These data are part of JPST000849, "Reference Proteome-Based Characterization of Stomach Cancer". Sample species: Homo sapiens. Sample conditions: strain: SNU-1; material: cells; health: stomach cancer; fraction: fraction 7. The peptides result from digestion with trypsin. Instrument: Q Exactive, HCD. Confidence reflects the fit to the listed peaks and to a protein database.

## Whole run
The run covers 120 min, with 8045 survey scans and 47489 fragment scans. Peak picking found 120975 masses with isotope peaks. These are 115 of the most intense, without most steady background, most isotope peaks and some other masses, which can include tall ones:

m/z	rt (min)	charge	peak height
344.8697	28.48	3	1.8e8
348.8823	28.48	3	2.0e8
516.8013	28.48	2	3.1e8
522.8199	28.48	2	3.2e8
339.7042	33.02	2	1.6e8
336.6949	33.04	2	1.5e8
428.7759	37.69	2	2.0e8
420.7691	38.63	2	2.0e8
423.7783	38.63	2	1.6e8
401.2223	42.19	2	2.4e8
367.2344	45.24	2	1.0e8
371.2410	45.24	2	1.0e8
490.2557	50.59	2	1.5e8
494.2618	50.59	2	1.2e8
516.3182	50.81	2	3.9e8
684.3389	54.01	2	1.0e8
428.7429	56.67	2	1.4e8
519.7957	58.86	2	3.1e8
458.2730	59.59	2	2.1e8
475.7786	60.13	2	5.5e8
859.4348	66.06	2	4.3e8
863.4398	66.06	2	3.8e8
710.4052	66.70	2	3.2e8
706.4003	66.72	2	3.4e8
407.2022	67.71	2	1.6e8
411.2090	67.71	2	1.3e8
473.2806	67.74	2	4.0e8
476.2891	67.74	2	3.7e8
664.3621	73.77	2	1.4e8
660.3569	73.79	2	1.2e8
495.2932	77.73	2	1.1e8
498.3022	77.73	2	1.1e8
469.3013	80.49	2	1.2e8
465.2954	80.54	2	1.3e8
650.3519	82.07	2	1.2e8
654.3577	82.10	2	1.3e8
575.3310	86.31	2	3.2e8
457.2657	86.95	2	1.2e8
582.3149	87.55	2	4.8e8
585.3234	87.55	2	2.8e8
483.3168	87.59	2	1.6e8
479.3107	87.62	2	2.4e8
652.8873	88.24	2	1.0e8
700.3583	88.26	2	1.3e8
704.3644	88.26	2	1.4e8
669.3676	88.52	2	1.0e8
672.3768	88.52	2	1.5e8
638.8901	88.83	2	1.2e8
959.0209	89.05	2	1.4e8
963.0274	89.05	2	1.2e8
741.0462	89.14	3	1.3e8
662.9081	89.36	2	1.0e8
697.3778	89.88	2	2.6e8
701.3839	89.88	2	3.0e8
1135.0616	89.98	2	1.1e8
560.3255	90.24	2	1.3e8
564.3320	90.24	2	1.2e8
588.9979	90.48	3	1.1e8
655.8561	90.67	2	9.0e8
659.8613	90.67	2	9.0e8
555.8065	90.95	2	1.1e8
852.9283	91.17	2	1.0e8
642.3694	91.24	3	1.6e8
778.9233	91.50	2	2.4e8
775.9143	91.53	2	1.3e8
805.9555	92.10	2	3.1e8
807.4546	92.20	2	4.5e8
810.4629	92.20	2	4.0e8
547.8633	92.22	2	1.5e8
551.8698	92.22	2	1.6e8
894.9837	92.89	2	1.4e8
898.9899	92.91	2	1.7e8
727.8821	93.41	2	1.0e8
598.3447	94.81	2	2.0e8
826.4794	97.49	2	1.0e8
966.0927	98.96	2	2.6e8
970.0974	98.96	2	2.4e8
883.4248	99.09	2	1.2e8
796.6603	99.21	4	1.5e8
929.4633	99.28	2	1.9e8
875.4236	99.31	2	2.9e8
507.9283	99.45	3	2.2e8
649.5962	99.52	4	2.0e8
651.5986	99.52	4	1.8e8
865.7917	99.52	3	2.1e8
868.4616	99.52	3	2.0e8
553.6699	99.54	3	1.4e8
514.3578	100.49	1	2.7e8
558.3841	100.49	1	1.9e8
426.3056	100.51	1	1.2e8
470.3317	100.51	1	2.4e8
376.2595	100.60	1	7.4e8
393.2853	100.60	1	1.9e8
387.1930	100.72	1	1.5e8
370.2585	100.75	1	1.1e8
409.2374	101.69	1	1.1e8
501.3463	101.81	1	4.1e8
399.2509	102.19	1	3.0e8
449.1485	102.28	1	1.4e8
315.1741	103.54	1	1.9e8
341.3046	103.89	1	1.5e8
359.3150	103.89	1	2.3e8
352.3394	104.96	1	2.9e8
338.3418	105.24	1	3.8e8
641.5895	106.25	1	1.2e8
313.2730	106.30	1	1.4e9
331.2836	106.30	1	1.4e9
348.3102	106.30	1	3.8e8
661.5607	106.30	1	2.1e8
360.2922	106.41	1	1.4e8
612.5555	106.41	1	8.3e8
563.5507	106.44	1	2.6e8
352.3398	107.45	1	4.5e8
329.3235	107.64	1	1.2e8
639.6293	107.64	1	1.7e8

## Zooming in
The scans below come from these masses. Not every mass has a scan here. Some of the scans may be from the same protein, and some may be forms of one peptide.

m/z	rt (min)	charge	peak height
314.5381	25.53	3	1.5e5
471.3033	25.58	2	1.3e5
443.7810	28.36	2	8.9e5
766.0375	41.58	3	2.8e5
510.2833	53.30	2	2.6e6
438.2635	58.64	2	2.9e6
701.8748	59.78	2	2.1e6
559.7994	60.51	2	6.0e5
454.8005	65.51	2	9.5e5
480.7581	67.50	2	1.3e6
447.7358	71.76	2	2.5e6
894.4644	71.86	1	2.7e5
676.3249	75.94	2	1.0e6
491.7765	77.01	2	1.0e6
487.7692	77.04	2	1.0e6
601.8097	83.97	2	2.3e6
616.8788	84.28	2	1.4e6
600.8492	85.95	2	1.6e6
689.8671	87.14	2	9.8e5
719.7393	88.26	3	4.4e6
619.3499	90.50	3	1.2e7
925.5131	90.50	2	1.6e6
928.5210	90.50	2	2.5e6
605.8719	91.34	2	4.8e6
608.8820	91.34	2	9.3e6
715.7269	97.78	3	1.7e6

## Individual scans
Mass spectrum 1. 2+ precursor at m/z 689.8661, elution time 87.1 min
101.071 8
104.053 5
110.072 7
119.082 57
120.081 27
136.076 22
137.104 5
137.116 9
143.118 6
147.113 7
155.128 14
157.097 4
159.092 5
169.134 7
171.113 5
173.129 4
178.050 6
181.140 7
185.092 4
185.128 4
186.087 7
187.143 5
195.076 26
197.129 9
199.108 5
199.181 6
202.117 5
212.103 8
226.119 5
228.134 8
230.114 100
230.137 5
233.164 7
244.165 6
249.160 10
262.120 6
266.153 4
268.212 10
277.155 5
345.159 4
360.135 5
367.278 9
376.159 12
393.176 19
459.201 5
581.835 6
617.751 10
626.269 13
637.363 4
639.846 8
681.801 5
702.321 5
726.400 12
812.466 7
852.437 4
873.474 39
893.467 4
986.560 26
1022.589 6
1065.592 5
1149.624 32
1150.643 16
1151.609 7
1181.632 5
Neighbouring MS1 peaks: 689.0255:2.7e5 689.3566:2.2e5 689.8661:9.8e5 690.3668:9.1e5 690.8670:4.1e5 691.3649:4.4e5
Best match: TQYIFNNMVLK(+8.01) - very strong, 99%
From: Alpha-mannosidase 2 (MAN2A1, Q16706)
Labelled peaks:
101.071 8 imm(Q)
104.053 5 imm(M)
110.072 7 none
119.082 57 none
120.081 27 imm(F)
136.076 22 imm(Y)
137.104 5 none
137.116 9 y1-H2O
143.118 6 none
147.113 7 none
155.128 14 y1
157.097 4 none
159.092 5 none
169.134 7 none
171.113 5 none
173.129 4 none
178.050 6 none
181.140 7 none
185.092 4 none
185.128 4 none
186.087 7 none
187.143 5 none
195.076 26 none
197.129 9 none
199.108 5 none
199.181 6 none
202.117 5 a2
212.103 8 b2-H2O
226.119 5 none
228.134 8 none
230.114 100 b2
230.137 5 none
233.164 7 none
244.165 6 none
249.160 10 YI-CO internal
262.120 6 FN internal
266.153 4 none
268.212 10 y2
277.155 5 YI internal
345.159 4 NMV internal
360.135 5 NNM internal
367.278 9 y3
376.159 12 FNN internal
393.176 19 b3
459.201 5 NNMV internal
581.835 6 none
617.751 10 none
626.269 13 none
637.363 4 none
639.846 8 none
681.801 5 none
702.321 5 none
726.400 12 y6
812.466 7 none
852.437 4 none
873.474 39 y7
893.467 4 none
986.560 26 y8
1022.589 6 none
1065.592 5 none
1149.624 32 y9
1150.643 16 none
1151.609 7 none
1181.632 5 none

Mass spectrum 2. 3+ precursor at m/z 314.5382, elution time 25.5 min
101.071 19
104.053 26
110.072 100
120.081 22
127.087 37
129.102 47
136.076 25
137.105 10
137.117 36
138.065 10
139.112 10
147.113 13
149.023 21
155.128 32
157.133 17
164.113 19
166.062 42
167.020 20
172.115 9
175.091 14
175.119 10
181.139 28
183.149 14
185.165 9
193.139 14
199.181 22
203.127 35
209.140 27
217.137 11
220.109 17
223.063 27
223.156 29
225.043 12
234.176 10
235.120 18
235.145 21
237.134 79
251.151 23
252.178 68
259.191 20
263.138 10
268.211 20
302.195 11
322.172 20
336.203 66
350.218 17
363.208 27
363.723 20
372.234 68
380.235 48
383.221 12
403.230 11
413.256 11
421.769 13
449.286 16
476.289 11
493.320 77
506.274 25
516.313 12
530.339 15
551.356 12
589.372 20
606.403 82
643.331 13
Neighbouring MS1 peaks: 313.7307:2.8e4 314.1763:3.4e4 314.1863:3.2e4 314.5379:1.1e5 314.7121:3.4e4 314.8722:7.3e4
Best match: VVHIIQAR(+6.02) - very strong, 99%
From: Bromodomain-containing protein 2 (BRD2, P25440)
Labelled peaks:
101.071 19 imm(Q)
104.053 26 none
110.072 100 imm(H)
120.081 22 none
127.087 37 none
129.102 47 none
136.076 25 none
137.105 10 none
137.117 36 none
138.065 10 none
139.112 10 none
147.113 13 none
149.023 21 none
155.128 32 none
157.133 17 none
164.113 19 y1-NH3
166.062 42 none
167.020 20 none
172.115 9 none
175.091 14 none
175.119 10 none
181.139 28 y1
183.149 14 none
185.165 9 none
193.139 14 none
199.181 22 none
203.127 35 none
209.140 27 VH-CO internal
217.137 11 none
220.109 17 none
223.063 27 none
223.156 29 HI-CO internal
225.043 12 none
234.176 10 none
235.120 18 none
235.145 21 none
237.134 79 VH internal
251.151 23 HI internal
252.178 68 y2
259.191 20 none
263.138 10 none
268.211 20 none
302.195 11 none
322.172 20 none
336.203 66 b3
350.218 17 VHI internal
363.208 27 y3-NH3
363.723 20 y6-NH3++
372.234 68 y6++
380.235 48 y3
383.221 12 none
403.230 11 none
413.256 11 y7-NH3++
421.769 13 y7++
449.286 16 b4
476.289 11 y4-NH3
493.320 77 y4
506.274 25 none
516.313 12 none
530.339 15 none
551.356 12 none
589.372 20 y5-NH3
606.403 82 y5
643.331 13 none

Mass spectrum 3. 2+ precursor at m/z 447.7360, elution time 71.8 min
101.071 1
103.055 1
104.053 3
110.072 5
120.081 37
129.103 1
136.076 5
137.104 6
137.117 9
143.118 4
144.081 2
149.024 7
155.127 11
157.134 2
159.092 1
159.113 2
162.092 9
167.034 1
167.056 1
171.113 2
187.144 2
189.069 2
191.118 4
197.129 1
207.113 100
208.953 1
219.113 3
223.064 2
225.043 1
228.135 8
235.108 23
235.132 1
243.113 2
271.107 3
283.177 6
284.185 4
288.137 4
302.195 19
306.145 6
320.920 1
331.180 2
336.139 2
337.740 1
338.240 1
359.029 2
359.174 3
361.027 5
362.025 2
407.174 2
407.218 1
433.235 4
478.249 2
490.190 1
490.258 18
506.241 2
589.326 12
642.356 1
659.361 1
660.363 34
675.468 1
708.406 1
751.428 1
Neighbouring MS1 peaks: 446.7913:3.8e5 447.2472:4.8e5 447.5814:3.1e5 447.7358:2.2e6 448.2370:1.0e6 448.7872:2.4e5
Best match: SFAVGMFK(+8.01) - very strong, 99%
From: Very long-chain specific acyl-CoA dehydrogenase, mitochondrial (ACADVL, P49748)
Labelled peaks:
101.071 1 none
103.055 1 none
104.053 3 imm(M)
110.072 5 none
120.081 37 imm(F)
129.103 1 none
136.076 5 none
137.104 6 none
137.117 9 y1-H2O
143.118 4 AV-CO internal
144.081 2 none
149.024 7 none
155.127 11 y1
157.134 2 none
159.092 1 none
159.113 2 none
162.092 9 none
167.034 1 none
167.056 1 none
171.113 2 AV internal
187.144 2 none
189.069 2 GM internal
191.118 4 FA-CO internal
197.129 1 none
207.113 100 a2
208.953 1 none
219.113 3 FA internal
223.064 2 none
225.043 1 none
228.135 8 AVG internal
235.108 23 b2
235.132 1 none
243.113 2 none
271.107 3 none
283.177 6 none
284.185 4 y2-H2O
288.137 4 b3-H2O
302.195 19 y2
306.145 6 b3
320.920 1 none
331.180 2 none
336.139 2 GMF internal
337.740 1 none
338.240 1 none
359.029 2 none
359.174 3 AVGM internal
361.027 5 none
362.025 2 none
407.174 2 none
407.218 1 none
433.235 4 y3
478.249 2 none
490.190 1 none
490.258 18 y4
506.241 2 none
589.326 12 y5
642.356 1 none
659.361 1 none
660.363 34 y6
675.468 1 none
708.406 1 none
751.428 1 none

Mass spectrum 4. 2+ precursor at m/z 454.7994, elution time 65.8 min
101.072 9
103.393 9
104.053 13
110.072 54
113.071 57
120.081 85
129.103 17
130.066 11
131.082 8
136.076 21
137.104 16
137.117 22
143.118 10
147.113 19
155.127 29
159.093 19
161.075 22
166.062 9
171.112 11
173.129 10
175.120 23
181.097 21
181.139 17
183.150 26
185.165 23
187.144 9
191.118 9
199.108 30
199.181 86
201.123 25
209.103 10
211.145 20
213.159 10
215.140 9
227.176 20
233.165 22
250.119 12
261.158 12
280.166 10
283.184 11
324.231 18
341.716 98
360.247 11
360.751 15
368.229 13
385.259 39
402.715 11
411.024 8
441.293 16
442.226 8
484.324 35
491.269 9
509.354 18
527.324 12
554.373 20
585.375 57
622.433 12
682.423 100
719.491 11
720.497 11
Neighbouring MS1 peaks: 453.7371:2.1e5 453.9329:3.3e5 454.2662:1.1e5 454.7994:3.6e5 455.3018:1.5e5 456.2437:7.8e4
Best match: LIPTVPLR - strong, 95%
From: RNA N(6)-adenosine-methyltransferase METTL16 (METTL16, Q86W50)
Labelled peaks:
101.072 9 none
103.393 9 none
104.053 13 none
110.072 54 none
113.071 57 none
120.081 85 none
129.103 17 none
130.066 11 none
131.082 8 none
136.076 21 none
137.104 16 none
137.117 22 none
143.118 10 none
147.113 19 none
155.127 29 none
159.093 19 none
161.075 22 none
166.062 9 none
171.112 11 none
173.129 10 none
175.120 23 y1
181.097 21 none
181.139 17 none
183.150 26 none
185.165 23 none
187.144 9 none
191.118 9 none
199.108 30 none
199.181 86 a2
201.123 25 none
209.103 10 none
211.145 20 none
213.159 10 none
215.140 9 none
227.176 20 b2
233.165 22 none
250.119 12 none
261.158 12 none
280.166 10 none
283.184 11 none
324.231 18 b3
341.716 98 y6++
360.247 11 none
360.751 15 none
368.229 13 y3-NH3
385.259 39 y3
402.715 11 none
411.024 8 none
441.293 16 none
442.226 8 none
484.324 35 y4
491.269 9 none
509.354 18 none
527.324 12 none
554.373 20 none
585.375 57 y5
622.433 12 none
682.423 100 y6
719.491 11 none
720.497 11 none

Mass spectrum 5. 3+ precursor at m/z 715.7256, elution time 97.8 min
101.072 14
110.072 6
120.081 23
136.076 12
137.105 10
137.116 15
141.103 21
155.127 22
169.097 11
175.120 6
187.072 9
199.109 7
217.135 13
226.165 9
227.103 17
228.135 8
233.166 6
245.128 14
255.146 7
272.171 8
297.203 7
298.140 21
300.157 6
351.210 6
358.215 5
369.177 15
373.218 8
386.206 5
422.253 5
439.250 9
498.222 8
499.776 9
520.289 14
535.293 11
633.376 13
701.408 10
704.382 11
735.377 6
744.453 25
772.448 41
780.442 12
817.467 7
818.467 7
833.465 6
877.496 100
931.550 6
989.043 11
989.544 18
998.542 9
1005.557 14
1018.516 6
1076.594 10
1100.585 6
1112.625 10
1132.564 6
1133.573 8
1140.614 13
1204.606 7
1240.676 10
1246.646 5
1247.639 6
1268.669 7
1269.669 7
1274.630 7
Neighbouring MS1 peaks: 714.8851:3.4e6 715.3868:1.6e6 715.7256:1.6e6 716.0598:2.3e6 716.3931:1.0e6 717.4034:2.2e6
Best match: APPRPGPVPEAAQPFLFTPR - very strong, 99%
From: Myosin-14 (MYH14, Q7Z406)
Labelled peaks:
101.072 14 imm(Q)
110.072 6 none
120.081 23 imm(F)
136.076 12 none
137.105 10 none
137.116 15 none
141.103 21 a2
155.127 22 none
169.097 11 b2
175.120 6 y1
187.072 9 none
199.109 7 TP internal
217.135 13 PF-CO internal
226.165 9 none
227.103 17 PE internal
228.135 8 none
233.166 6 none
245.128 14 PF internal
255.146 7 y2-NH3
272.171 8 y2
297.203 7 none
298.140 21 PEA internal
300.157 6 none
351.210 6 none
358.215 5 PFL internal
369.177 15 PEAA internal
373.218 8 y3
386.206 5 none
422.253 5 b4
439.250 9 y7++
498.222 8 none
499.776 9 b10++
520.289 14 y4
535.293 11 b11++
633.376 13 y5
701.408 10 none
704.382 11 none
735.377 6 none
744.453 25 a8
772.448 41 b8
780.442 12 y6
817.467 7 none
818.467 7 none
833.465 6 none
877.496 100 y7
931.550 6 none
989.043 11 y18++
989.544 18 y18++ isotope
998.542 9 b10
1005.557 14 y8
1018.516 6 none
1076.594 10 y9
1100.585 6 none
1112.625 10 a12
1132.564 6 none
1133.573 8 none
1140.614 13 b12
1204.606 7 none
1240.676 10 a13
1246.646 5 none
1247.639 6 none
1268.669 7 b13
1269.669 7 b13 isotope
1274.630 7 none

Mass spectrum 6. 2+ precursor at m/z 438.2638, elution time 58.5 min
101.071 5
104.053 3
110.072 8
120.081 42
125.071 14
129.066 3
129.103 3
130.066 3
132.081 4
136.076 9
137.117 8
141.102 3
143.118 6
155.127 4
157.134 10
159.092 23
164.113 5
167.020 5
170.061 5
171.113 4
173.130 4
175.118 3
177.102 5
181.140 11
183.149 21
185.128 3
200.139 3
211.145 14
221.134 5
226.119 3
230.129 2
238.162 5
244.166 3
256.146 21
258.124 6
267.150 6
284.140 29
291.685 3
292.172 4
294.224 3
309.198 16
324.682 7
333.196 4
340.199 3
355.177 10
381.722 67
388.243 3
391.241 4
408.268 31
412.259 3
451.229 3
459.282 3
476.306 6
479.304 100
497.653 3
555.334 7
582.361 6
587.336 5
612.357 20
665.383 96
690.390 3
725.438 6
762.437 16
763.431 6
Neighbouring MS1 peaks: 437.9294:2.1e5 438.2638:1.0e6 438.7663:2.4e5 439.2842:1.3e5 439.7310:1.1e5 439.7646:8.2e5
Best match: LPWAVAGR(+6.02) - very strong, 99%
From: Saccharopine dehydrogenase-like oxidoreductase (SCCPDH, Q8NBX0)
Labelled peaks:
101.071 5 AG-CO internal
104.053 3 none
110.072 8 none
120.081 42 none
125.071 14 none
129.066 3 AG internal
129.103 3 none
130.066 3 none
132.081 4 none
136.076 9 none
137.117 8 none
141.102 3 none
143.118 6 AV-CO internal
155.127 4 none
157.134 10 none
159.092 23 imm(W)
164.113 5 y1-NH3
167.020 5 none
170.061 5 none
171.113 4 AV internal
173.130 4 none
175.118 3 none
177.102 5 none
181.140 11 y1
183.149 21 a2
185.128 3 none
200.139 3 none
211.145 14 b2
221.134 5 y2-NH3
226.119 3 none
230.129 2 WA-CO internal
238.162 5 y2
244.166 3 none
256.146 21 PW-CO internal
258.124 6 WA internal
267.150 6 none
284.140 29 PW internal
291.685 3 none
292.172 4 y3-NH3
294.224 3 none
309.198 16 y3
324.682 7 y6-NH3++
333.196 4 y6++
340.199 3 none
355.177 10 PWA internal
381.722 67 y7++
388.243 3 none
391.241 4 y4-NH3
408.268 31 y4
412.259 3 none
451.229 3 none
459.282 3 none
476.306 6 none
479.304 100 y5
497.653 3 none
555.334 7 none
582.361 6 none
587.336 5 none
612.357 20 none
665.383 96 y6
690.390 3 none
725.438 6 none
762.437 16 y7
763.431 6 none

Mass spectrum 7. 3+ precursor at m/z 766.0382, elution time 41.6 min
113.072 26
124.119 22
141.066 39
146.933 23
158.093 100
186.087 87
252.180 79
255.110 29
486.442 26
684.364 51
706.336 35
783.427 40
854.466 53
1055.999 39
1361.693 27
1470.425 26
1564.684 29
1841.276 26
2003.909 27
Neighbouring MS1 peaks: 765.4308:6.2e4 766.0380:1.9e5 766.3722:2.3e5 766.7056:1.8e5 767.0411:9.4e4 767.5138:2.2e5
Best match: NASMNTQHGTATEVAVETTTPK(+8.01) - weak, 60%
From: Tyrosine-protein kinase BAZ1B (BAZ1B, Q9UIG0), if the peptide is right
Labelled peaks:
113.072 26 none
124.119 22 none
141.066 39 none
146.933 23 none
158.093 100 a2
186.087 87 b2
252.180 79 y2
255.110 29 b3-H2O
486.442 26 none
684.364 51 y6
706.336 35 none
783.427 40 y7
854.466 53 y8
1055.999 39 y20++
1361.693 27 none
1470.425 26 none
1564.684 29 none
1841.276 26 none
2003.909 27 none

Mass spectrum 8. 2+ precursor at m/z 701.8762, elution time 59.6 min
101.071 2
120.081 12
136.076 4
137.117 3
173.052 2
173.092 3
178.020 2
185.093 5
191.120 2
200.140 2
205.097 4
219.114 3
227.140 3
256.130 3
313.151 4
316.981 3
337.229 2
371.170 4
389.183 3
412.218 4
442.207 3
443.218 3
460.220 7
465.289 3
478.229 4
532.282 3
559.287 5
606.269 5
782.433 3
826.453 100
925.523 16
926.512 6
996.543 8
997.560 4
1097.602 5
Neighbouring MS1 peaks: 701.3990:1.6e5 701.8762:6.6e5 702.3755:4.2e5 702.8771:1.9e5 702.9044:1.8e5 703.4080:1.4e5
Best match: FGTTAVPTYQVGR(+6.02) - very strong, 99%
From: Pseudouridylate synthase 7 homolog (PUS7, Q96PZ0)
Labelled peaks:
101.071 2 imm(Q)
120.081 12 imm(F)
136.076 4 imm(Y)
137.117 3 none
173.052 2 none
173.092 3 TA internal
178.020 2 none
185.093 5 none
191.120 2 none
200.140 2 none
205.097 4 b2
219.114 3 none
227.140 3 none
256.130 3 none
313.151 4 none
316.981 3 none
337.229 2 y3
371.170 4 none
389.183 3 b4-H2O
412.218 4 none
442.207 3 none
443.218 3 none
460.220 7 b5-H2O
465.289 3 y4
478.229 4 b5
532.282 3 none
559.287 5 b6-H2O
606.269 5 none
782.433 3 none
826.453 100 y7
925.523 16 y8
926.512 6 none
996.543 8 none
997.560 4 none
1097.602 5 y10

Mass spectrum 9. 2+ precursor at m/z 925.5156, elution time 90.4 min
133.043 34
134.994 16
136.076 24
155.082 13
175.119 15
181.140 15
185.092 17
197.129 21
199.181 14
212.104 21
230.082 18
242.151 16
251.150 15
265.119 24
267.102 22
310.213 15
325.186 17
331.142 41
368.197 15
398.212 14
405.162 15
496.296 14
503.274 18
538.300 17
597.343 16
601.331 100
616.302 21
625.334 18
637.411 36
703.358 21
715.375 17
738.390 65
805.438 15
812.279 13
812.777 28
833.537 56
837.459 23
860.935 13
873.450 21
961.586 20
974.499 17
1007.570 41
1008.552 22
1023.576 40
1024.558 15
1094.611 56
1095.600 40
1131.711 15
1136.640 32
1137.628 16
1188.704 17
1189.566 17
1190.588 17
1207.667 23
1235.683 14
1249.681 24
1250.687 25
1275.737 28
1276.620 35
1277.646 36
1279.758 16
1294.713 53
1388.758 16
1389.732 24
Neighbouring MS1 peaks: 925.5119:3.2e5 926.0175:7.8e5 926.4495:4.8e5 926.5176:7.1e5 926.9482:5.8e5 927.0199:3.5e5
Best match: AGLGSGLSLSGLVHPELSR - very strong, 99%
From: Very long-chain specific acyl-CoA dehydrogenase, mitochondrial (ACADVL, P49748)
Labelled peaks:
133.043 34 none
134.994 16 none
136.076 24 none
155.082 13 none
175.119 15 y1
181.140 15 none
185.092 17 none
197.129 21 none
199.181 14 none
212.104 21 none
230.082 18 none
242.151 16 b3
251.150 15 none
265.119 24 none
267.102 22 none
310.213 15 none
325.186 17 none
331.142 41 none
368.197 15 b5-H2O
398.212 14 none
405.162 15 none
496.296 14 none
503.274 18 none
538.300 17 b7-H2O
597.343 16 none
601.331 100 y5
616.302 21 none
625.334 18 b8-H2O
637.411 36 none
703.358 21 none
715.375 17 none
738.390 65 y6
805.438 15 none
812.279 13 none
812.777 28 none
833.537 56 none
837.459 23 y7
860.935 13 none
873.450 21 none
961.586 20 none
974.499 17 none
1007.570 41 y9
1008.552 22 none
1023.576 40 none
1024.558 15 none
1094.611 56 y10
1095.600 40 none
1131.711 15 none
1136.640 32 none
1137.628 16 none
1188.704 17 none
1189.566 17 none
1190.588 17 none
1207.667 23 y11
1235.683 14 none
1249.681 24 b14
1250.687 25 b14 isotope
1275.737 28 none
1276.620 35 none
1277.646 36 none
1279.758 16 none
1294.713 53 y12
1388.758 16 none
1389.732 24 none

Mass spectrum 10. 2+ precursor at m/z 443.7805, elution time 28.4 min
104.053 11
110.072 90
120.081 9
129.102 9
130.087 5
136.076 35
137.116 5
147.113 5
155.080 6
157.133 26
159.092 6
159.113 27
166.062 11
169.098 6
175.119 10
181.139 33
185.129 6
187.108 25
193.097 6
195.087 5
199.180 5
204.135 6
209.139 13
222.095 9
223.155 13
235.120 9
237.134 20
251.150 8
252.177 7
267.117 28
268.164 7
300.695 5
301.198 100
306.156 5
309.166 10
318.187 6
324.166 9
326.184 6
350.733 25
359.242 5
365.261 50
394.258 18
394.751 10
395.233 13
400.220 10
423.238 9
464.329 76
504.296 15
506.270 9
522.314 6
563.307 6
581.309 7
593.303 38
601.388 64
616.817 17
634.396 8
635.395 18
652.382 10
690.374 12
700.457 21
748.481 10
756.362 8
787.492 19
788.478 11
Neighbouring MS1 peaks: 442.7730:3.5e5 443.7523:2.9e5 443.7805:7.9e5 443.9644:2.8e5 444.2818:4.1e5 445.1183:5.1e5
Best match: VSVHVLAR(+6.02) - very strong, 99%
From: Insulin-degrading enzyme (IDE, P14735)
Labelled peaks:
104.053 11 none
110.072 90 imm(H)
120.081 9 none
129.102 9 none
130.087 5 none
136.076 35 none
137.116 5 none
147.113 5 none
155.080 6 none
157.133 26 LA-CO internal
159.092 6 none
159.113 27 a2
166.062 11 none
169.098 6 b2-H2O
175.119 10 none
181.139 33 y1
185.129 6 LA internal
187.108 25 b2
193.097 6 none
195.087 5 none
199.180 5 none
204.135 6 none
209.139 13 VH-CO internal
222.095 9 none
223.155 13 none
235.120 9 none
237.134 20 VH internal
251.150 8 none
252.177 7 y2
267.117 28 none
268.164 7 b3-H2O
300.695 5 none
301.198 100 y5++
306.156 5 SVH-H2O internal
309.166 10 none
318.187 6 none
324.166 9 SVH internal
326.184 6 none
350.733 25 y6++
359.242 5 none
365.261 50 y3
394.258 18 none
394.751 10 none
395.233 13 none
400.220 10 none
423.238 9 b4
464.329 76 y4
504.296 15 b5-H2O
506.270 9 none
522.314 6 none
563.307 6 none
581.309 7 none
593.303 38 none
601.388 64 y5
616.817 17 none
634.396 8 none
635.395 18 b6
652.382 10 none
690.374 12 none
700.457 21 y6
748.481 10 none
756.362 8 none
787.492 19 y7
788.478 11 none

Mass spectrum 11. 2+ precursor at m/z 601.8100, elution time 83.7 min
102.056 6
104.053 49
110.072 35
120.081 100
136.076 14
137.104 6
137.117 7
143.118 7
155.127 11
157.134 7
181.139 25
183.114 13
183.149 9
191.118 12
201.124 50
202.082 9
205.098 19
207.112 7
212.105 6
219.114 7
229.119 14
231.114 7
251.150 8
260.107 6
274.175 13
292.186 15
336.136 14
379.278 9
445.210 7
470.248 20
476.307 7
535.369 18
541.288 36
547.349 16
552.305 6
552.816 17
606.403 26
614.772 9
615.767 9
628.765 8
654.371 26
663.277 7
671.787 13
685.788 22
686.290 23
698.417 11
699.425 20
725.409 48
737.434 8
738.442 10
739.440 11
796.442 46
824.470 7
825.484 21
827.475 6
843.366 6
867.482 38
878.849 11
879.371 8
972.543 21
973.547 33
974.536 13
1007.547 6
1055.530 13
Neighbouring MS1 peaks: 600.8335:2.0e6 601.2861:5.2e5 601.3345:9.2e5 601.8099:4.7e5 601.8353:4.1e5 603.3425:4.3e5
Best match: FGMAAALAGTMR(+6.02) - very strong, 99%
From: Very long-chain specific acyl-CoA dehydrogenase, mitochondrial (ACADVL, P49748)
Labelled peaks:
102.056 6 none
104.053 49 imm(M)
110.072 35 none
120.081 100 imm(F)
136.076 14 none
137.104 6 none
137.117 7 none
143.118 7 none
155.127 11 none
157.134 7 none
181.139 25 y1
183.114 13 none
183.149 9 none
191.118 12 none
201.124 50 none
202.082 9 none
205.098 19 b2
207.112 7 none
212.105 6 none
219.114 7 none
229.119 14 none
231.114 7 none
251.150 8 none
260.107 6 GMA internal
274.175 13 none
292.186 15 none
336.136 14 b3
379.278 9 none
445.210 7 none
470.248 20 y4
476.307 7 none
535.369 18 none
541.288 36 y5
547.349 16 none
552.305 6 none
552.816 17 none
606.403 26 none
614.772 9 none
615.767 9 none
628.765 8 none
654.371 26 y6
663.277 7 none
671.787 13 none
685.788 22 none
686.290 23 none
698.417 11 none
699.425 20 none
725.409 48 y7
737.434 8 none
738.442 10 none
739.440 11 none
796.442 46 y8
824.470 7 none
825.484 21 none
827.475 6 none
843.366 6 none
867.482 38 y9
878.849 11 none
879.371 8 none
972.543 21 none
973.547 33 none
974.536 13 none
1007.547 6 none
1055.530 13 y11

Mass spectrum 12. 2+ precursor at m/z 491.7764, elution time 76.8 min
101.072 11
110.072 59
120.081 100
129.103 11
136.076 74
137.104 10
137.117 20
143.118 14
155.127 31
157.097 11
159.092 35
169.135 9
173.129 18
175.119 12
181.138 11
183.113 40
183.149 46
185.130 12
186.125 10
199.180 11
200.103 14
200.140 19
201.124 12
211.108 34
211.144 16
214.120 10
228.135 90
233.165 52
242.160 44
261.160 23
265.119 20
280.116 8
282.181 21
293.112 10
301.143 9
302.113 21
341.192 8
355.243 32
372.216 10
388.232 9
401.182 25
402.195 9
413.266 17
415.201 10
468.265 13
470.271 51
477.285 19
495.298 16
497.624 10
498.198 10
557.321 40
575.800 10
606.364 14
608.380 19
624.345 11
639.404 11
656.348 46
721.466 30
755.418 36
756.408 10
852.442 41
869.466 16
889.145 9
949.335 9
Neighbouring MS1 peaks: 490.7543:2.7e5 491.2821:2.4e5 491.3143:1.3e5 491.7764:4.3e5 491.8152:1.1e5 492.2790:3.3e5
Best match: LNVWDLSK(+8.01) - very strong, 99%
From: Histone-binding protein RBBP7 (RBBP7, Q16576) (or a close relative)
Labelled peaks:
101.072 11 none
110.072 59 none
120.081 100 none
129.103 11 none
136.076 74 none
137.104 10 none
137.117 20 y1-H2O
143.118 14 none
155.127 31 y1
157.097 11 none
159.092 35 imm(W)
169.135 9 none
173.129 18 none
175.119 12 none
181.138 11 none
183.113 40 none
183.149 46 none
185.130 12 none
186.125 10 none
199.180 11 none
200.103 14 none
200.140 19 a2
201.124 12 none
211.108 34 b2-NH3
211.144 16 none
214.120 10 none
228.135 90 b2
233.165 52 none
242.160 44 y2
261.160 23 none
265.119 20 none
280.116 8 none
282.181 21 none
293.112 10 none
301.143 9 none
302.113 21 none
341.192 8 none
355.243 32 y3
372.216 10 none
388.232 9 none
401.182 25 VWD internal
402.195 9 none
413.266 17 none
415.201 10 WDL internal
468.265 13 none
470.271 51 y4
477.285 19 none
495.298 16 none
497.624 10 none
498.198 10 none
557.321 40 none
575.800 10 none
606.364 14 none
608.380 19 none
624.345 11 none
639.404 11 none
656.348 46 y5
721.466 30 none
755.418 36 y6
756.408 10 none
852.442 41 y7-NH3
869.466 16 y7
889.145 9 none
949.335 9 none

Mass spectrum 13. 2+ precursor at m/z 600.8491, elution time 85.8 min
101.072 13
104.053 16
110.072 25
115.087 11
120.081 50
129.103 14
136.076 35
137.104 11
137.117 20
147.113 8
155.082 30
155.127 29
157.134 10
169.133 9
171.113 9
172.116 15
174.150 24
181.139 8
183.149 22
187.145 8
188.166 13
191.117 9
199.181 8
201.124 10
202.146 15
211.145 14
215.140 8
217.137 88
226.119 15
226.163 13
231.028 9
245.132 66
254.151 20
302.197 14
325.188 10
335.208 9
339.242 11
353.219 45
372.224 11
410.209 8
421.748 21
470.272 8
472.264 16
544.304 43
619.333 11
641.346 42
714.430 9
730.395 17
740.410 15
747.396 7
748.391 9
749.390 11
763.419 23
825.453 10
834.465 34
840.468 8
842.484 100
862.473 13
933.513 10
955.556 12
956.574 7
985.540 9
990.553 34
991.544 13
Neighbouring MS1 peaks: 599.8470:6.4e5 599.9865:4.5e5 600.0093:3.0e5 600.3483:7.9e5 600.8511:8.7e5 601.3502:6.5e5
Best match: LPGVAGQYLFK(+8.01) - very strong, 99%
From: RNA N(6)-adenosine-methyltransferase METTL16 (METTL16, Q86W50)
Labelled peaks:
101.072 13 imm(Q)
104.053 16 none
110.072 25 none
115.087 11 none
120.081 50 imm(F)
129.103 14 none
136.076 35 imm(Y)
137.104 11 none
137.117 20 y1-H2O
147.113 8 none
155.082 30 none
155.127 29 y1
157.134 10 none
169.133 9 none
171.113 9 none
172.116 15 none
174.150 24 none
181.139 8 none
183.149 22 a2
187.145 8 none
188.166 13 none
191.117 9 none
199.181 8 none
201.124 10 none
202.146 15 none
211.145 14 b2
215.140 8 none
217.137 88 none
226.119 15 none
226.163 13 none
231.028 9 none
245.132 66 none
254.151 20 PGV internal
302.197 14 y2
325.188 10 PGVA internal
335.208 9 none
339.242 11 none
353.219 45 none
372.224 11 none
410.209 8 none
421.748 21 none
470.272 8 none
472.264 16 none
544.304 43 y10++
619.333 11 none
641.346 42 none
714.430 9 none
730.395 17 none
740.410 15 none
747.396 7 none
748.391 9 none
749.390 11 none
763.419 23 y6
825.453 10 none
834.465 34 y7
840.468 8 none
842.484 100 none
862.473 13 none
933.513 10 y8
955.556 12 none
956.574 7 none
985.540 9 none
990.553 34 y9
991.544 13 none

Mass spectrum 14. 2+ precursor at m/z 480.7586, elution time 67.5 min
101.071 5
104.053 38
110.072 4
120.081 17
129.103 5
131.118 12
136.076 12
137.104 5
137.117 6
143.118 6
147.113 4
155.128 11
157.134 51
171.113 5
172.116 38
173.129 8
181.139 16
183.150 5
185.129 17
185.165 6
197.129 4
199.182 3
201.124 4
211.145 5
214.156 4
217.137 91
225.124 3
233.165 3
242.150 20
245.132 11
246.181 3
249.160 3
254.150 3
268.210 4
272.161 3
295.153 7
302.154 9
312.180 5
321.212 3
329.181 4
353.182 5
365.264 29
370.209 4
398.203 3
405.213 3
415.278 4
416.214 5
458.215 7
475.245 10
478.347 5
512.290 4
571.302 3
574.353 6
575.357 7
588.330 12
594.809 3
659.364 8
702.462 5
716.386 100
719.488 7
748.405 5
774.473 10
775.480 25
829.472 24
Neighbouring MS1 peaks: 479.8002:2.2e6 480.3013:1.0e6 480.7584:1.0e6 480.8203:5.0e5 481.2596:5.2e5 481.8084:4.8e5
Best match: MLGALYMR(+6.02) - very strong, 99%
From: Pre-mRNA-splicing factor 38A (PRPF38A, Q8NAV1)
Labelled peaks:
101.071 5 none
104.053 38 imm(M)
110.072 4 none
120.081 17 none
129.103 5 none
131.118 12 none
136.076 12 imm(Y)
137.104 5 none
137.117 6 none
143.118 6 LG-CO internal
147.113 4 none
155.128 11 none
157.134 51 AL-CO internal
171.113 5 LG internal
172.116 38 none
173.129 8 none
181.139 16 y1
183.150 5 none
185.129 17 AL internal
185.165 6 none
197.129 4 none
199.182 3 none
201.124 4 none
211.145 5 none
214.156 4 none
217.137 91 a2
225.124 3 none
233.165 3 none
242.150 20 LGA internal
245.132 11 b2
246.181 3 none
249.160 3 none
254.150 3 none
268.210 4 none
272.161 3 none
295.153 7 y2-NH3
302.154 9 b3
312.180 5 y2
321.212 3 none
329.181 4 none
353.182 5 none
365.264 29 none
370.209 4 none
398.203 3 none
405.213 3 GALY internal
415.278 4 none
416.214 5 none
458.215 7 y3-NH3
475.245 10 y3
478.347 5 none
512.290 4 none
571.302 3 y4-NH3
574.353 6 none
575.357 7 none
588.330 12 y4
594.809 3 none
659.364 8 y5
702.462 5 none
716.386 100 y6
719.488 7 none
748.405 5 none
774.473 10 none
775.480 25 none
829.472 24 y7

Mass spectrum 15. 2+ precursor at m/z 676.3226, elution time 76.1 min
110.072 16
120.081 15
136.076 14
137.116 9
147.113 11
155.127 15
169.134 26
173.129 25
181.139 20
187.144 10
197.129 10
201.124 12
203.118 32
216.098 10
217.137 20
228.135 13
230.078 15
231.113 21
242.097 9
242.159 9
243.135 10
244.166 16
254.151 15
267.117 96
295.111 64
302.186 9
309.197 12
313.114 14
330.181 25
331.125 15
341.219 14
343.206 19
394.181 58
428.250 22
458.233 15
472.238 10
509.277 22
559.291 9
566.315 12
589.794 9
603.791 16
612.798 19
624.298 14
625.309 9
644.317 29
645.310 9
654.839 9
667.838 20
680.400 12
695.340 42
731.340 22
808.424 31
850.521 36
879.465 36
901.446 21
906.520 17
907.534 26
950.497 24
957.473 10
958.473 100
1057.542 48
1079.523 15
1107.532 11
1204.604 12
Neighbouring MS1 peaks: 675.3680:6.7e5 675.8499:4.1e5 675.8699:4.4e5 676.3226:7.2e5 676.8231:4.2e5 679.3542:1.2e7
Best match: M(+15.99)FVGGLSWDTSK(+8.01) - strong, 90%
From: Isoform 3 of Heterogeneous nuclear ribonucleoprotein A/B (HNRNPAB, Q99729-3) (or a close relative)
Labelled peaks:
110.072 16 none
120.081 15 imm(F)
136.076 14 none
137.116 9 y1-H2O
147.113 11 none
155.127 15 y1
169.134 26 none
173.129 25 none
181.139 20 none
187.144 10 none
197.129 10 none
201.124 12 none
203.118 32 none
216.098 10 none
217.137 20 none
228.135 13 GGL internal
230.078 15 none
231.113 21 b2-CH4SO
242.097 9 none
242.159 9 y2
243.135 10 none
244.166 16 none
254.151 15 none
267.117 96 a2
295.111 64 b2
302.186 9 none
309.197 12 none
313.114 14 none
330.181 25 b3-CH4SO
331.125 15 none
341.219 14 none
343.206 19 y3
394.181 58 b3
428.250 22 none
458.233 15 y4
472.238 10 none
509.277 22 none
559.291 9 none
566.315 12 none
589.794 9 none
603.791 16 none
612.798 19 none
624.298 14 none
625.309 9 none
644.317 29 y5
645.310 9 none
654.839 9 none
667.838 20 none
680.400 12 none
695.340 42 none
731.340 22 y6
808.424 31 none
850.521 36 none
879.465 36 none
901.446 21 y8
906.520 17 none
907.534 26 none
950.497 24 none
957.473 10 none
958.473 100 y9
1057.542 48 y10
1079.523 15 none
1107.532 11 none
1204.604 12 y11

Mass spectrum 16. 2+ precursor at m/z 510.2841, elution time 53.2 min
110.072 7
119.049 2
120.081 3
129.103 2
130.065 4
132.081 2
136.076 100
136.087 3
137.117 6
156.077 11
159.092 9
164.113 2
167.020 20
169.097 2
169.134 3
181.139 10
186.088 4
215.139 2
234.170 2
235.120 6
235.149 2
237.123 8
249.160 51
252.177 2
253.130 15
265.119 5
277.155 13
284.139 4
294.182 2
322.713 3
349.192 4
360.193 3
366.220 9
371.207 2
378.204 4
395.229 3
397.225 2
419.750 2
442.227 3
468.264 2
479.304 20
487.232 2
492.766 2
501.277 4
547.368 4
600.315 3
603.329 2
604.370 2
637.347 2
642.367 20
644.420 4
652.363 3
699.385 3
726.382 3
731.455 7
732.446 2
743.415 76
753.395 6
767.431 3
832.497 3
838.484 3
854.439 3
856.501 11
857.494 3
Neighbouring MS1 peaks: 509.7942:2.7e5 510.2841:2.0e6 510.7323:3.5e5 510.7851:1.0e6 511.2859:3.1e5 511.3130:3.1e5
Best match: YLTYLNAR(+6.02) - very strong, 99%
From: Choline transporter-like protein 2 (SLC44A2, Q8IWA5)
Labelled peaks:
110.072 7 none
119.049 2 none
120.081 3 none
129.103 2 none
130.065 4 none
132.081 2 none
136.076 100 imm(Y)
136.087 3 none
137.117 6 none
156.077 11 none
159.092 9 none
164.113 2 y1-NH3
167.020 20 none
169.097 2 none
169.134 3 none
181.139 10 y1
186.088 4 NA internal
215.139 2 LT internal
234.170 2 none
235.120 6 none
235.149 2 y2-NH3
237.123 8 TY-CO internal
249.160 51 a2
252.177 2 y2
253.130 15 none
265.119 5 TY internal
277.155 13 b2
284.139 4 none
294.182 2 none
322.713 3 none
349.192 4 y3-NH3
360.193 3 b3-H2O
366.220 9 y3
371.207 2 none
378.204 4 b3
395.229 3 none
397.225 2 none
419.750 2 y7-H2O++
442.227 3 none
468.264 2 none
479.304 20 y4
487.232 2 none
492.766 2 none
501.277 4 precursor-H2O++
547.368 4 none
600.315 3 none
603.329 2 none
604.370 2 none
637.347 2 none
642.367 20 y5
644.420 4 none
652.363 3 none
699.385 3 none
726.382 3 y6-NH3
731.455 7 none
732.446 2 none
743.415 76 y6
753.395 6 none
767.431 3 none
832.497 3 none
838.484 3 y7-H2O
854.439 3 none
856.501 11 y7
857.494 3 none

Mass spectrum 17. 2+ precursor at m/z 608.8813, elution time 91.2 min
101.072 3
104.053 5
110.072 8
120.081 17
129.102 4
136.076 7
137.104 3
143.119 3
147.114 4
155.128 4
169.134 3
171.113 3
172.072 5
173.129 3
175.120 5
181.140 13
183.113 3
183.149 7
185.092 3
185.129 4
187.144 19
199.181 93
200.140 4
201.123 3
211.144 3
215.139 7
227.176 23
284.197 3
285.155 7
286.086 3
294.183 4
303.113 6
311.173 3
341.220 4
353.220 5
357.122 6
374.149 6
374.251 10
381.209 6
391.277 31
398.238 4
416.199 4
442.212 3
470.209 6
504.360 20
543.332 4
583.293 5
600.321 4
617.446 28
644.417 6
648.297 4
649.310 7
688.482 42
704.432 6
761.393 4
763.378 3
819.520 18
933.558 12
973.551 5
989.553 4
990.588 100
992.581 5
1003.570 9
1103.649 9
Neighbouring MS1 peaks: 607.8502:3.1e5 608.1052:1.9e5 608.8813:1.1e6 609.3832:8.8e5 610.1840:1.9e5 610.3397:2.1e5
Best match: LIGNMALLPIR(+6.02) - very strong, 99%
From: Actin-related protein 2/3 complex subunit 3 (ARPC3, O15145)
Labelled peaks:
101.072 3 none
104.053 5 imm(M)
110.072 8 none
120.081 17 none
129.102 4 none
136.076 7 none
137.104 3 none
143.119 3 IG-CO internal
147.114 4 none
155.128 4 none
169.134 3 none
171.113 3 IG internal
172.072 5 GN internal
173.129 3 none
175.120 5 none
181.140 13 y1
183.113 3 none
183.149 7 LP-CO internal
185.092 3 none
185.129 4 AL internal
187.144 19 none
199.181 93 a2
200.140 4 none
201.123 3 none
211.144 3 LP internal
215.139 7 none
227.176 23 b2
284.197 3 b3
285.155 7 IGN internal
286.086 3 none
294.183 4 none
303.113 6 GNM internal
311.173 3 none
341.220 4 none
353.220 5 none
357.122 6 none
374.149 6 GNMA internal
374.251 10 y3-NH3
381.209 6 b4-NH3
391.277 31 y3
398.238 4 b4
416.199 4 IGNM internal
442.212 3 none
470.209 6 none
504.360 20 y4
543.332 4 none
583.293 5 b6-NH3
600.321 4 b6
617.446 28 y5
644.417 6 none
648.297 4 none
649.310 7 none
688.482 42 y6
704.432 6 none
761.393 4 none
763.378 3 none
819.520 18 y7
933.558 12 y8
973.551 5 y9-NH3
989.553 4 none
990.588 100 y9
992.581 5 none
1003.570 9 none
1103.649 9 none

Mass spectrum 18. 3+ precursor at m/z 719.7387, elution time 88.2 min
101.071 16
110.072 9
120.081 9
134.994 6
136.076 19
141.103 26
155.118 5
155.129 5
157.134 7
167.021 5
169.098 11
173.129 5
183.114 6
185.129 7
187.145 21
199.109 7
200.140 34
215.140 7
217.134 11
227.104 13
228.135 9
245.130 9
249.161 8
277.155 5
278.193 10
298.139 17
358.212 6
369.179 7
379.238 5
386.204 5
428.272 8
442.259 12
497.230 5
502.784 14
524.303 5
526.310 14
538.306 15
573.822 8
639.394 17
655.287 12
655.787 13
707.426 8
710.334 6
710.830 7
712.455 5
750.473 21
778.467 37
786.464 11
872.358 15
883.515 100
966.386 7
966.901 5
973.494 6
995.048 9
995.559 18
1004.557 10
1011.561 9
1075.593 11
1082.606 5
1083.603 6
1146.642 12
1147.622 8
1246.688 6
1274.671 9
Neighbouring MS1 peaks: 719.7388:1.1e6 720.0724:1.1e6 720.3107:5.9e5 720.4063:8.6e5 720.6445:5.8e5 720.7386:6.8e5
Best match: APPR(+6.02)PGPVPEAAQPFLFTPR(+6.02) - very strong, 99%
From: Myosin-14 (MYH14, Q7Z406)
Labelled peaks:
101.071 16 imm(Q)
110.072 9 none
120.081 9 imm(F)
134.994 6 none
136.076 19 none
141.103 26 a2
155.118 5 none
155.129 5 none
157.134 7 none
167.021 5 none
169.098 11 b2
173.129 5 none
183.114 6 none
185.129 7 none
187.145 21 none
199.109 7 TP internal
200.140 34 none
215.140 7 none
217.134 11 PF-CO internal
227.104 13 PE internal
228.135 9 none
245.130 9 PF internal
249.161 8 none
277.155 5 none
278.193 10 y2
298.139 17 PEA internal
358.212 6 PFL internal
369.179 7 PEAA internal
379.238 5 y3
386.204 5 none
428.272 8 b4
442.259 12 y7++
497.230 5 none
502.784 14 b10++
524.303 5 none
526.310 14 y4
538.306 15 b11++
573.822 8 b12++
639.394 17 y5
655.287 12 none
655.787 13 none
707.426 8 none
710.334 6 none
710.830 7 none
712.455 5 none
750.473 21 a8
778.467 37 b8
786.464 11 y6
872.358 15 none
883.515 100 y7
966.386 7 none
966.901 5 none
973.494 6 none
995.048 9 y18++
995.559 18 y18++ isotope
1004.557 10 b10
1011.561 9 y8
1075.593 11 b11
1082.606 5 y9
1083.603 6 y9 isotope
1146.642 12 b12
1147.622 8 none
1246.688 6 none
1274.671 9 b13

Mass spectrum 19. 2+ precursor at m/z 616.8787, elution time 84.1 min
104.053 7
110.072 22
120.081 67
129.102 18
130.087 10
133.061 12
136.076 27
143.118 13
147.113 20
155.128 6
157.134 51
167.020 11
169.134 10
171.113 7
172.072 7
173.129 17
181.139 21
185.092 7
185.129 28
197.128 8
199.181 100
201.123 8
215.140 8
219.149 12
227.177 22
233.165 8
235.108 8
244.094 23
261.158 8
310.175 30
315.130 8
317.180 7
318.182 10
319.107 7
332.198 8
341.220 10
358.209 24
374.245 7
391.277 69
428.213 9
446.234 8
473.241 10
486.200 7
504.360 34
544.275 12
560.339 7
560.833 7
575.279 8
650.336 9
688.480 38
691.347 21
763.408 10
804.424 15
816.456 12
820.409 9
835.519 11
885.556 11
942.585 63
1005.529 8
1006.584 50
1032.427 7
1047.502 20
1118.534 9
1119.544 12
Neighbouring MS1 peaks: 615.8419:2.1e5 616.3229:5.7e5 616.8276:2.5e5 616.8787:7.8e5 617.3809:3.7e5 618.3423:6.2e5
Against scan 17, this peptide measures about 15.99 Da heavier. Recurring here: that scan's b2, y1, y3, y4 and y6. Shifted by that mass: that scan's y7 to 835.519, y9 to 1006.584.
Best match: LIGNM(+15.99)ALLPIR(+6.02) - very strong, 99%
From: Actin-related protein 2/3 complex subunit 3 (ARPC3, O15145)
Labelled peaks:
104.053 7 imm(M)
110.072 22 none
120.081 67 none
129.102 18 none
130.087 10 none
133.061 12 none
136.076 27 none
143.118 13 none
147.113 20 none
155.128 6 none
157.134 51 none
167.020 11 none
169.134 10 none
171.113 7 none
172.072 7 none
173.129 17 none
181.139 21 y1
185.092 7 none
185.129 28 none
197.128 8 none
199.181 100 a2
201.123 8 none
215.140 8 none
219.149 12 none
227.177 22 b2
233.165 8 none
235.108 8 none
244.094 23 none
261.158 8 none
310.175 30 none
315.130 8 none
317.180 7 none
318.182 10 none
319.107 7 GNM(+15.99) internal
332.198 8 none
341.220 10 none
358.209 24 none
374.245 7 y3-NH3
391.277 69 y3
428.213 9 none
446.234 8 none
473.241 10 none
486.200 7 none
504.360 34 y4
544.275 12 none
560.339 7 y10++
560.833 7 none
575.279 8 none
650.336 9 none
688.480 38 y6
691.347 21 none
763.408 10 none
804.424 15 none
816.456 12 none
820.409 9 none
835.519 11 y7
885.556 11 none
942.585 63 y9-CH4SO
1005.529 8 none
1006.584 50 y9
1032.427 7 none
1047.502 20 none
1118.534 9 none
1119.544 12 none

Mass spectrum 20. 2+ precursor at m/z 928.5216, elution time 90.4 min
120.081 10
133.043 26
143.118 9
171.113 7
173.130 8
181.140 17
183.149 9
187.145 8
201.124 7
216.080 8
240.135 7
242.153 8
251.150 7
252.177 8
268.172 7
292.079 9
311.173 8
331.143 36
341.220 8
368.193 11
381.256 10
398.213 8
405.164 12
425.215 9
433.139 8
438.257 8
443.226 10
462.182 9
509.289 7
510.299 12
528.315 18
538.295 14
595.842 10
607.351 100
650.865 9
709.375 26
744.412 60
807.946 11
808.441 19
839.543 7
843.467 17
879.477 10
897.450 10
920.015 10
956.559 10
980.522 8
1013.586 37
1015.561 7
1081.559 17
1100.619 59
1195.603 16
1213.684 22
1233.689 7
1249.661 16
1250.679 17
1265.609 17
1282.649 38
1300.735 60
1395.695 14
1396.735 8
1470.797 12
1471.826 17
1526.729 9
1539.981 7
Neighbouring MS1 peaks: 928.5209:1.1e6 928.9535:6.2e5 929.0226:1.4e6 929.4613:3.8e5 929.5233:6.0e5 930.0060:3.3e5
Relative to scan 9, the neutral mass is about 6.01 Da heavier. Shared peaks include scan 9's b3. Moved by the same mass: scan 9's y5 to 607.351, y6 to 744.412, y9 to 1013.586, y10 to 1100.619, y12 to 1300.735.
Best match: AGLGSGLSLSGLVHPELSR(+6.02) - very strong, 99%
From: Very long-chain specific acyl-CoA dehydrogenase, mitochondrial (ACADVL, P49748)
Labelled peaks:
120.081 10 none
133.043 26 none
143.118 9 GL-CO internal
171.113 7 GL internal
173.130 8 LS-CO internal
181.140 17 y1
183.149 9 none
187.145 8 none
201.124 7 LS internal
216.080 8 none
240.135 7 none
242.153 8 b3
251.150 7 none
252.177 8 none
268.172 7 y2
292.079 9 none
311.173 8 none
331.143 36 none
341.220 8 none
368.193 11 b5-H2O
381.256 10 y3
398.213 8 none
405.164 12 none
425.215 9 b6-H2O
433.139 8 none
438.257 8 none
443.226 10 b6
462.182 9 none
509.289 7 none
510.299 12 y4
528.315 18 none
538.295 14 b7-H2O
595.842 10 none
607.351 100 y5
650.865 9 y12++
709.375 26 none
744.412 60 y6
807.946 11 y16++
808.441 19 y16++ isotope
839.543 7 none
843.467 17 b10
879.477 10 none
897.450 10 none
920.015 10 precursor-NH3++
956.559 10 y8
980.522 8 none
1013.586 37 y9
1015.561 7 none
1081.559 17 none
1100.619 59 y10
1195.603 16 none
1213.684 22 none
1233.689 7 none
1249.661 16 none
1250.679 17 none
1265.609 17 none
1282.649 38 none
1300.735 60 y12
1395.695 14 none
1396.735 8 none
1470.797 12 none
1471.826 17 none
1526.729 9 none
1539.981 7 none

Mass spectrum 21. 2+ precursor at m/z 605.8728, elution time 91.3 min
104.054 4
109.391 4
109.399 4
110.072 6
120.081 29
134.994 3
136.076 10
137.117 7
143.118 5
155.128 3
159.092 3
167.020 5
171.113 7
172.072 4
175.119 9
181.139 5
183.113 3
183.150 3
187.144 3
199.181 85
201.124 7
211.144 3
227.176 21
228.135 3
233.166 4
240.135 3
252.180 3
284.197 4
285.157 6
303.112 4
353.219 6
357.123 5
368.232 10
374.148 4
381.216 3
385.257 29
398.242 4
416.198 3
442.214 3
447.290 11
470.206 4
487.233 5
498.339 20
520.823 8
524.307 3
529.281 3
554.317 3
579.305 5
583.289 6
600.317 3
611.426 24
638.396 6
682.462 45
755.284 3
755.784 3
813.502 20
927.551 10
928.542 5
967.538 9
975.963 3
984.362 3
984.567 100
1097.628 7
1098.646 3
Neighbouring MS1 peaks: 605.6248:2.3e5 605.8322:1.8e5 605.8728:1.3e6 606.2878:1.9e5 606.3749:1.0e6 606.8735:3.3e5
Against scan 17, the neutral mass is about 6.02 Da lighter. The peaks in common include that scan's b2, b3, b4 and b6. Shifted by that mass: that scan's y1 to 175.119, y3 to 385.257, y4 to 498.339, y5 to 611.426, y6 to 682.462.
Best match: LIGNMALLPIR - very strong, 99%
From: Actin-related protein 2/3 complex subunit 3 (ARPC3, O15145)
Labelled peaks:
104.054 4 imm(M)
109.391 4 none
109.399 4 none
110.072 6 none
120.081 29 none
134.994 3 none
136.076 10 none
137.117 7 none
143.118 5 IG-CO internal
155.128 3 none
159.092 3 none
167.020 5 none
171.113 7 IG internal
172.072 4 GN internal
175.119 9 y1
181.139 5 none
183.113 3 none
183.150 3 LP-CO internal
187.144 3 none
199.181 85 a2
201.124 7 none
211.144 3 LP internal
227.176 21 b2
228.135 3 none
233.166 4 none
240.135 3 none
252.180 3 none
284.197 4 b3
285.157 6 IGN internal
303.112 4 GNM internal
353.219 6 none
357.123 5 none
368.232 10 y3-NH3
374.148 4 GNMA internal
381.216 3 b4-NH3
385.257 29 y3
398.242 4 b4
416.198 3 IGNM internal
442.214 3 none
447.290 11 none
470.206 4 none
487.233 5 none
498.339 20 y4
520.823 8 none
524.307 3 none
529.281 3 b5
554.317 3 none
579.305 5 none
583.289 6 b6-NH3
600.317 3 b6
611.426 24 y5
638.396 6 none
682.462 45 y6
755.284 3 none
755.784 3 none
813.502 20 y7
927.551 10 y8
928.542 5 none
967.538 9 y9-NH3
975.963 3 none
984.362 3 none
984.567 100 y9
1097.628 7 none
1098.646 3 none

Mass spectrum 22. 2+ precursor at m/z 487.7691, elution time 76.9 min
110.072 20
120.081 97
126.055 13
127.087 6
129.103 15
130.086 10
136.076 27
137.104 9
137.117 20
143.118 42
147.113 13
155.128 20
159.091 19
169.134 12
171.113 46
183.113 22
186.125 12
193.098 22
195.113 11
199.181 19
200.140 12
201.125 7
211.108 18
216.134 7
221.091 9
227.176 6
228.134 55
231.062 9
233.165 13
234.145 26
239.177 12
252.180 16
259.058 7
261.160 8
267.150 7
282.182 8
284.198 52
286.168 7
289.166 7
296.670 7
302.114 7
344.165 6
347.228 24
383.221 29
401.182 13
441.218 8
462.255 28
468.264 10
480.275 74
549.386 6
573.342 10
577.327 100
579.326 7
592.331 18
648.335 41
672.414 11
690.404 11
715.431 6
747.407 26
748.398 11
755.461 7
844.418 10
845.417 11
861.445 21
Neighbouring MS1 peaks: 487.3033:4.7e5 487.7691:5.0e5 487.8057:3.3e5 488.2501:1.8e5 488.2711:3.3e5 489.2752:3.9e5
Relative to scan 12, the neutral mass is about 8.01 Da lighter. Recurring here: scan 12's b2. Moved by the same mass: scan 12's y1 to 147.113, y2 to 234.145, y3 to 347.228, y4 to 462.255, y5 to 648.335.
Best match: LNVWDLSK - very strong, 99%
From: Histone-binding protein RBBP7 (RBBP7, Q16576) (or a close relative)
Labelled peaks:
110.072 20 none
120.081 97 none
126.055 13 none
127.087 6 none
129.103 15 y1-H2O
130.086 10 y1-NH3
136.076 27 none
137.104 9 none
137.117 20 none
143.118 42 none
147.113 13 y1
155.128 20 none
159.091 19 imm(W)
169.134 12 none
171.113 46 none
183.113 22 none
186.125 12 none
193.098 22 none
195.113 11 none
199.181 19 none
200.140 12 a2
201.125 7 none
211.108 18 b2-NH3
216.134 7 y2-H2O
221.091 9 none
227.176 6 none
228.134 55 b2
231.062 9 none
233.165 13 none
234.145 26 y2
239.177 12 none
252.180 16 none
259.058 7 none
261.160 8 none
267.150 7 none
282.182 8 none
284.198 52 none
286.168 7 none
289.166 7 none
296.670 7 none
302.114 7 none
344.165 6 none
347.228 24 y3
383.221 29 none
401.182 13 VWD internal
441.218 8 none
462.255 28 y4
468.264 10 none
480.275 74 none
549.386 6 none
573.342 10 none
577.327 100 none
579.326 7 none
592.331 18 none
648.335 41 y5
672.414 11 none
690.404 11 none
715.431 6 none
747.407 26 y6
748.398 11 none
755.461 7 none
844.418 10 y7-NH3
845.417 11 y7-NH3 isotope
861.445 21 y7

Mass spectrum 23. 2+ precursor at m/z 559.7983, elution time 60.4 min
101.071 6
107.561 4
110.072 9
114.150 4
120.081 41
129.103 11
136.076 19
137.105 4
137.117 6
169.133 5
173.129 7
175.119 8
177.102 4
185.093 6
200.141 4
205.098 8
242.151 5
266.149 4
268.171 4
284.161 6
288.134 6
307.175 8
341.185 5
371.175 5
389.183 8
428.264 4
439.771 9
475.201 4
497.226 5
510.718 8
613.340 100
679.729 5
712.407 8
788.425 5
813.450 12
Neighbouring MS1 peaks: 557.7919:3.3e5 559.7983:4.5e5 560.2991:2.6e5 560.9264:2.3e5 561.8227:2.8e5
Best match: FGTTVPFTSR(+6.02) - very strong, 98%
From: Protein PALS2 (PALS2, Q9NZW5)
Labelled peaks:
101.071 6 none
107.561 4 none
110.072 9 none
114.150 4 none
120.081 41 imm(F)
129.103 11 none
136.076 19 none
137.105 4 none
137.117 6 none
169.133 5 none
173.129 7 none
175.119 8 none
177.102 4 a2
185.093 6 none
200.141 4 none
205.098 8 b2
242.151 5 none
266.149 4 none
268.171 4 y2
284.161 6 none
288.134 6 b3-H2O
307.175 8 y5++
341.185 5 none
371.175 5 none
389.183 8 b4-H2O
428.264 4 none
439.771 9 none
475.201 4 none
497.226 5 none
510.718 8 none
613.340 100 y5
679.729 5 none
712.407 8 y6
788.425 5 none
813.450 12 y7

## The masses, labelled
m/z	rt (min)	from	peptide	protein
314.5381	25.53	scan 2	VVHIIQAR(+6.02)	BRD2
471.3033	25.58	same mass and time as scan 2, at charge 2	VVHIIQAR(+6.02)	BRD2
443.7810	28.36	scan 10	VSVHVLAR(+6.02)	IDE
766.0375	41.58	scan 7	NASMNTQHGTATEVAVETTTPK(+8.01) (uncertain)	BAZ1B, if the peptide is right
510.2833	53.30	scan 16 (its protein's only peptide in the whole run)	YLTYLNAR(+6.02)	SLC44A2 (rests on one peptide)
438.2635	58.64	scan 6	LPWAVAGR(+6.02)	SCCPDH
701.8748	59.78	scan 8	FGTTAVPTYQVGR(+6.02)	PUS7
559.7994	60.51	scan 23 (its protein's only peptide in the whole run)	FGTTVPFTSR(+6.02)	PALS2 (rests on one peptide)
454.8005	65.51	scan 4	LIPTVPLR	METTL16
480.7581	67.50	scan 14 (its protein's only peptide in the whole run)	MLGALYMR(+6.02)	PRPF38A (rests on one peptide)
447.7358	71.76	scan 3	SFAVGMFK(+8.01)	ACADVL
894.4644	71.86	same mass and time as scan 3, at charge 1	SFAVGMFK(+8.01)	ACADVL
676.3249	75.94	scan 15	M(+15.99)FVGGLSWDTSK(+8.01)	HNRNPAB (or a close relative)
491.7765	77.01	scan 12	LNVWDLSK(+8.01)	RBBP7 (or a close relative)
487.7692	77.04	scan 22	LNVWDLSK	RBBP7 (or a close relative)
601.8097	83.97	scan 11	FGMAAALAGTMR(+6.02)	ACADVL
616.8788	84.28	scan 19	LIGNM(+15.99)ALLPIR(+6.02)	ARPC3
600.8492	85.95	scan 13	LPGVAGQYLFK(+8.01)	METTL16
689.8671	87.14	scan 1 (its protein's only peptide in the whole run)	TQYIFNNMVLK(+8.01)	MAN2A1 (rests on one peptide)
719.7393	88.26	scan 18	APPR(+6.02)PGPVPEAAQPFLFTPR(+6.02)	MYH14
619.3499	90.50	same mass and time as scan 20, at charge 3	AGLGSGLSLSGLVHPELSR(+6.02)	ACADVL
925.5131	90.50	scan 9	AGLGSGLSLSGLVHPELSR	ACADVL
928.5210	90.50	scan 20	AGLGSGLSLSGLVHPELSR(+6.02)	ACADVL
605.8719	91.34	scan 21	LIGNMALLPIR	ARPC3
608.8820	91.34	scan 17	LIGNMALLPIR(+6.02)	ARPC3
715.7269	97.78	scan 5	APPRPGPVPEAAQPFLFTPR	MYH14

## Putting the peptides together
- Scans 3, 9, 11 and 20: 3 peptides of Very long-chain specific acyl-CoA dehydrogenase, mitochondrial (ACADVL, P49748). These scans cover residues 72-79, 342-353 and 513-531 of its 655 residues.
- Scans 4 and 13: 2 peptides of RNA N(6)-adenosine-methyltransferase METTL16 (METTL16, Q86W50). These scans cover residues 75-82 and 507-517 of its 562 residues.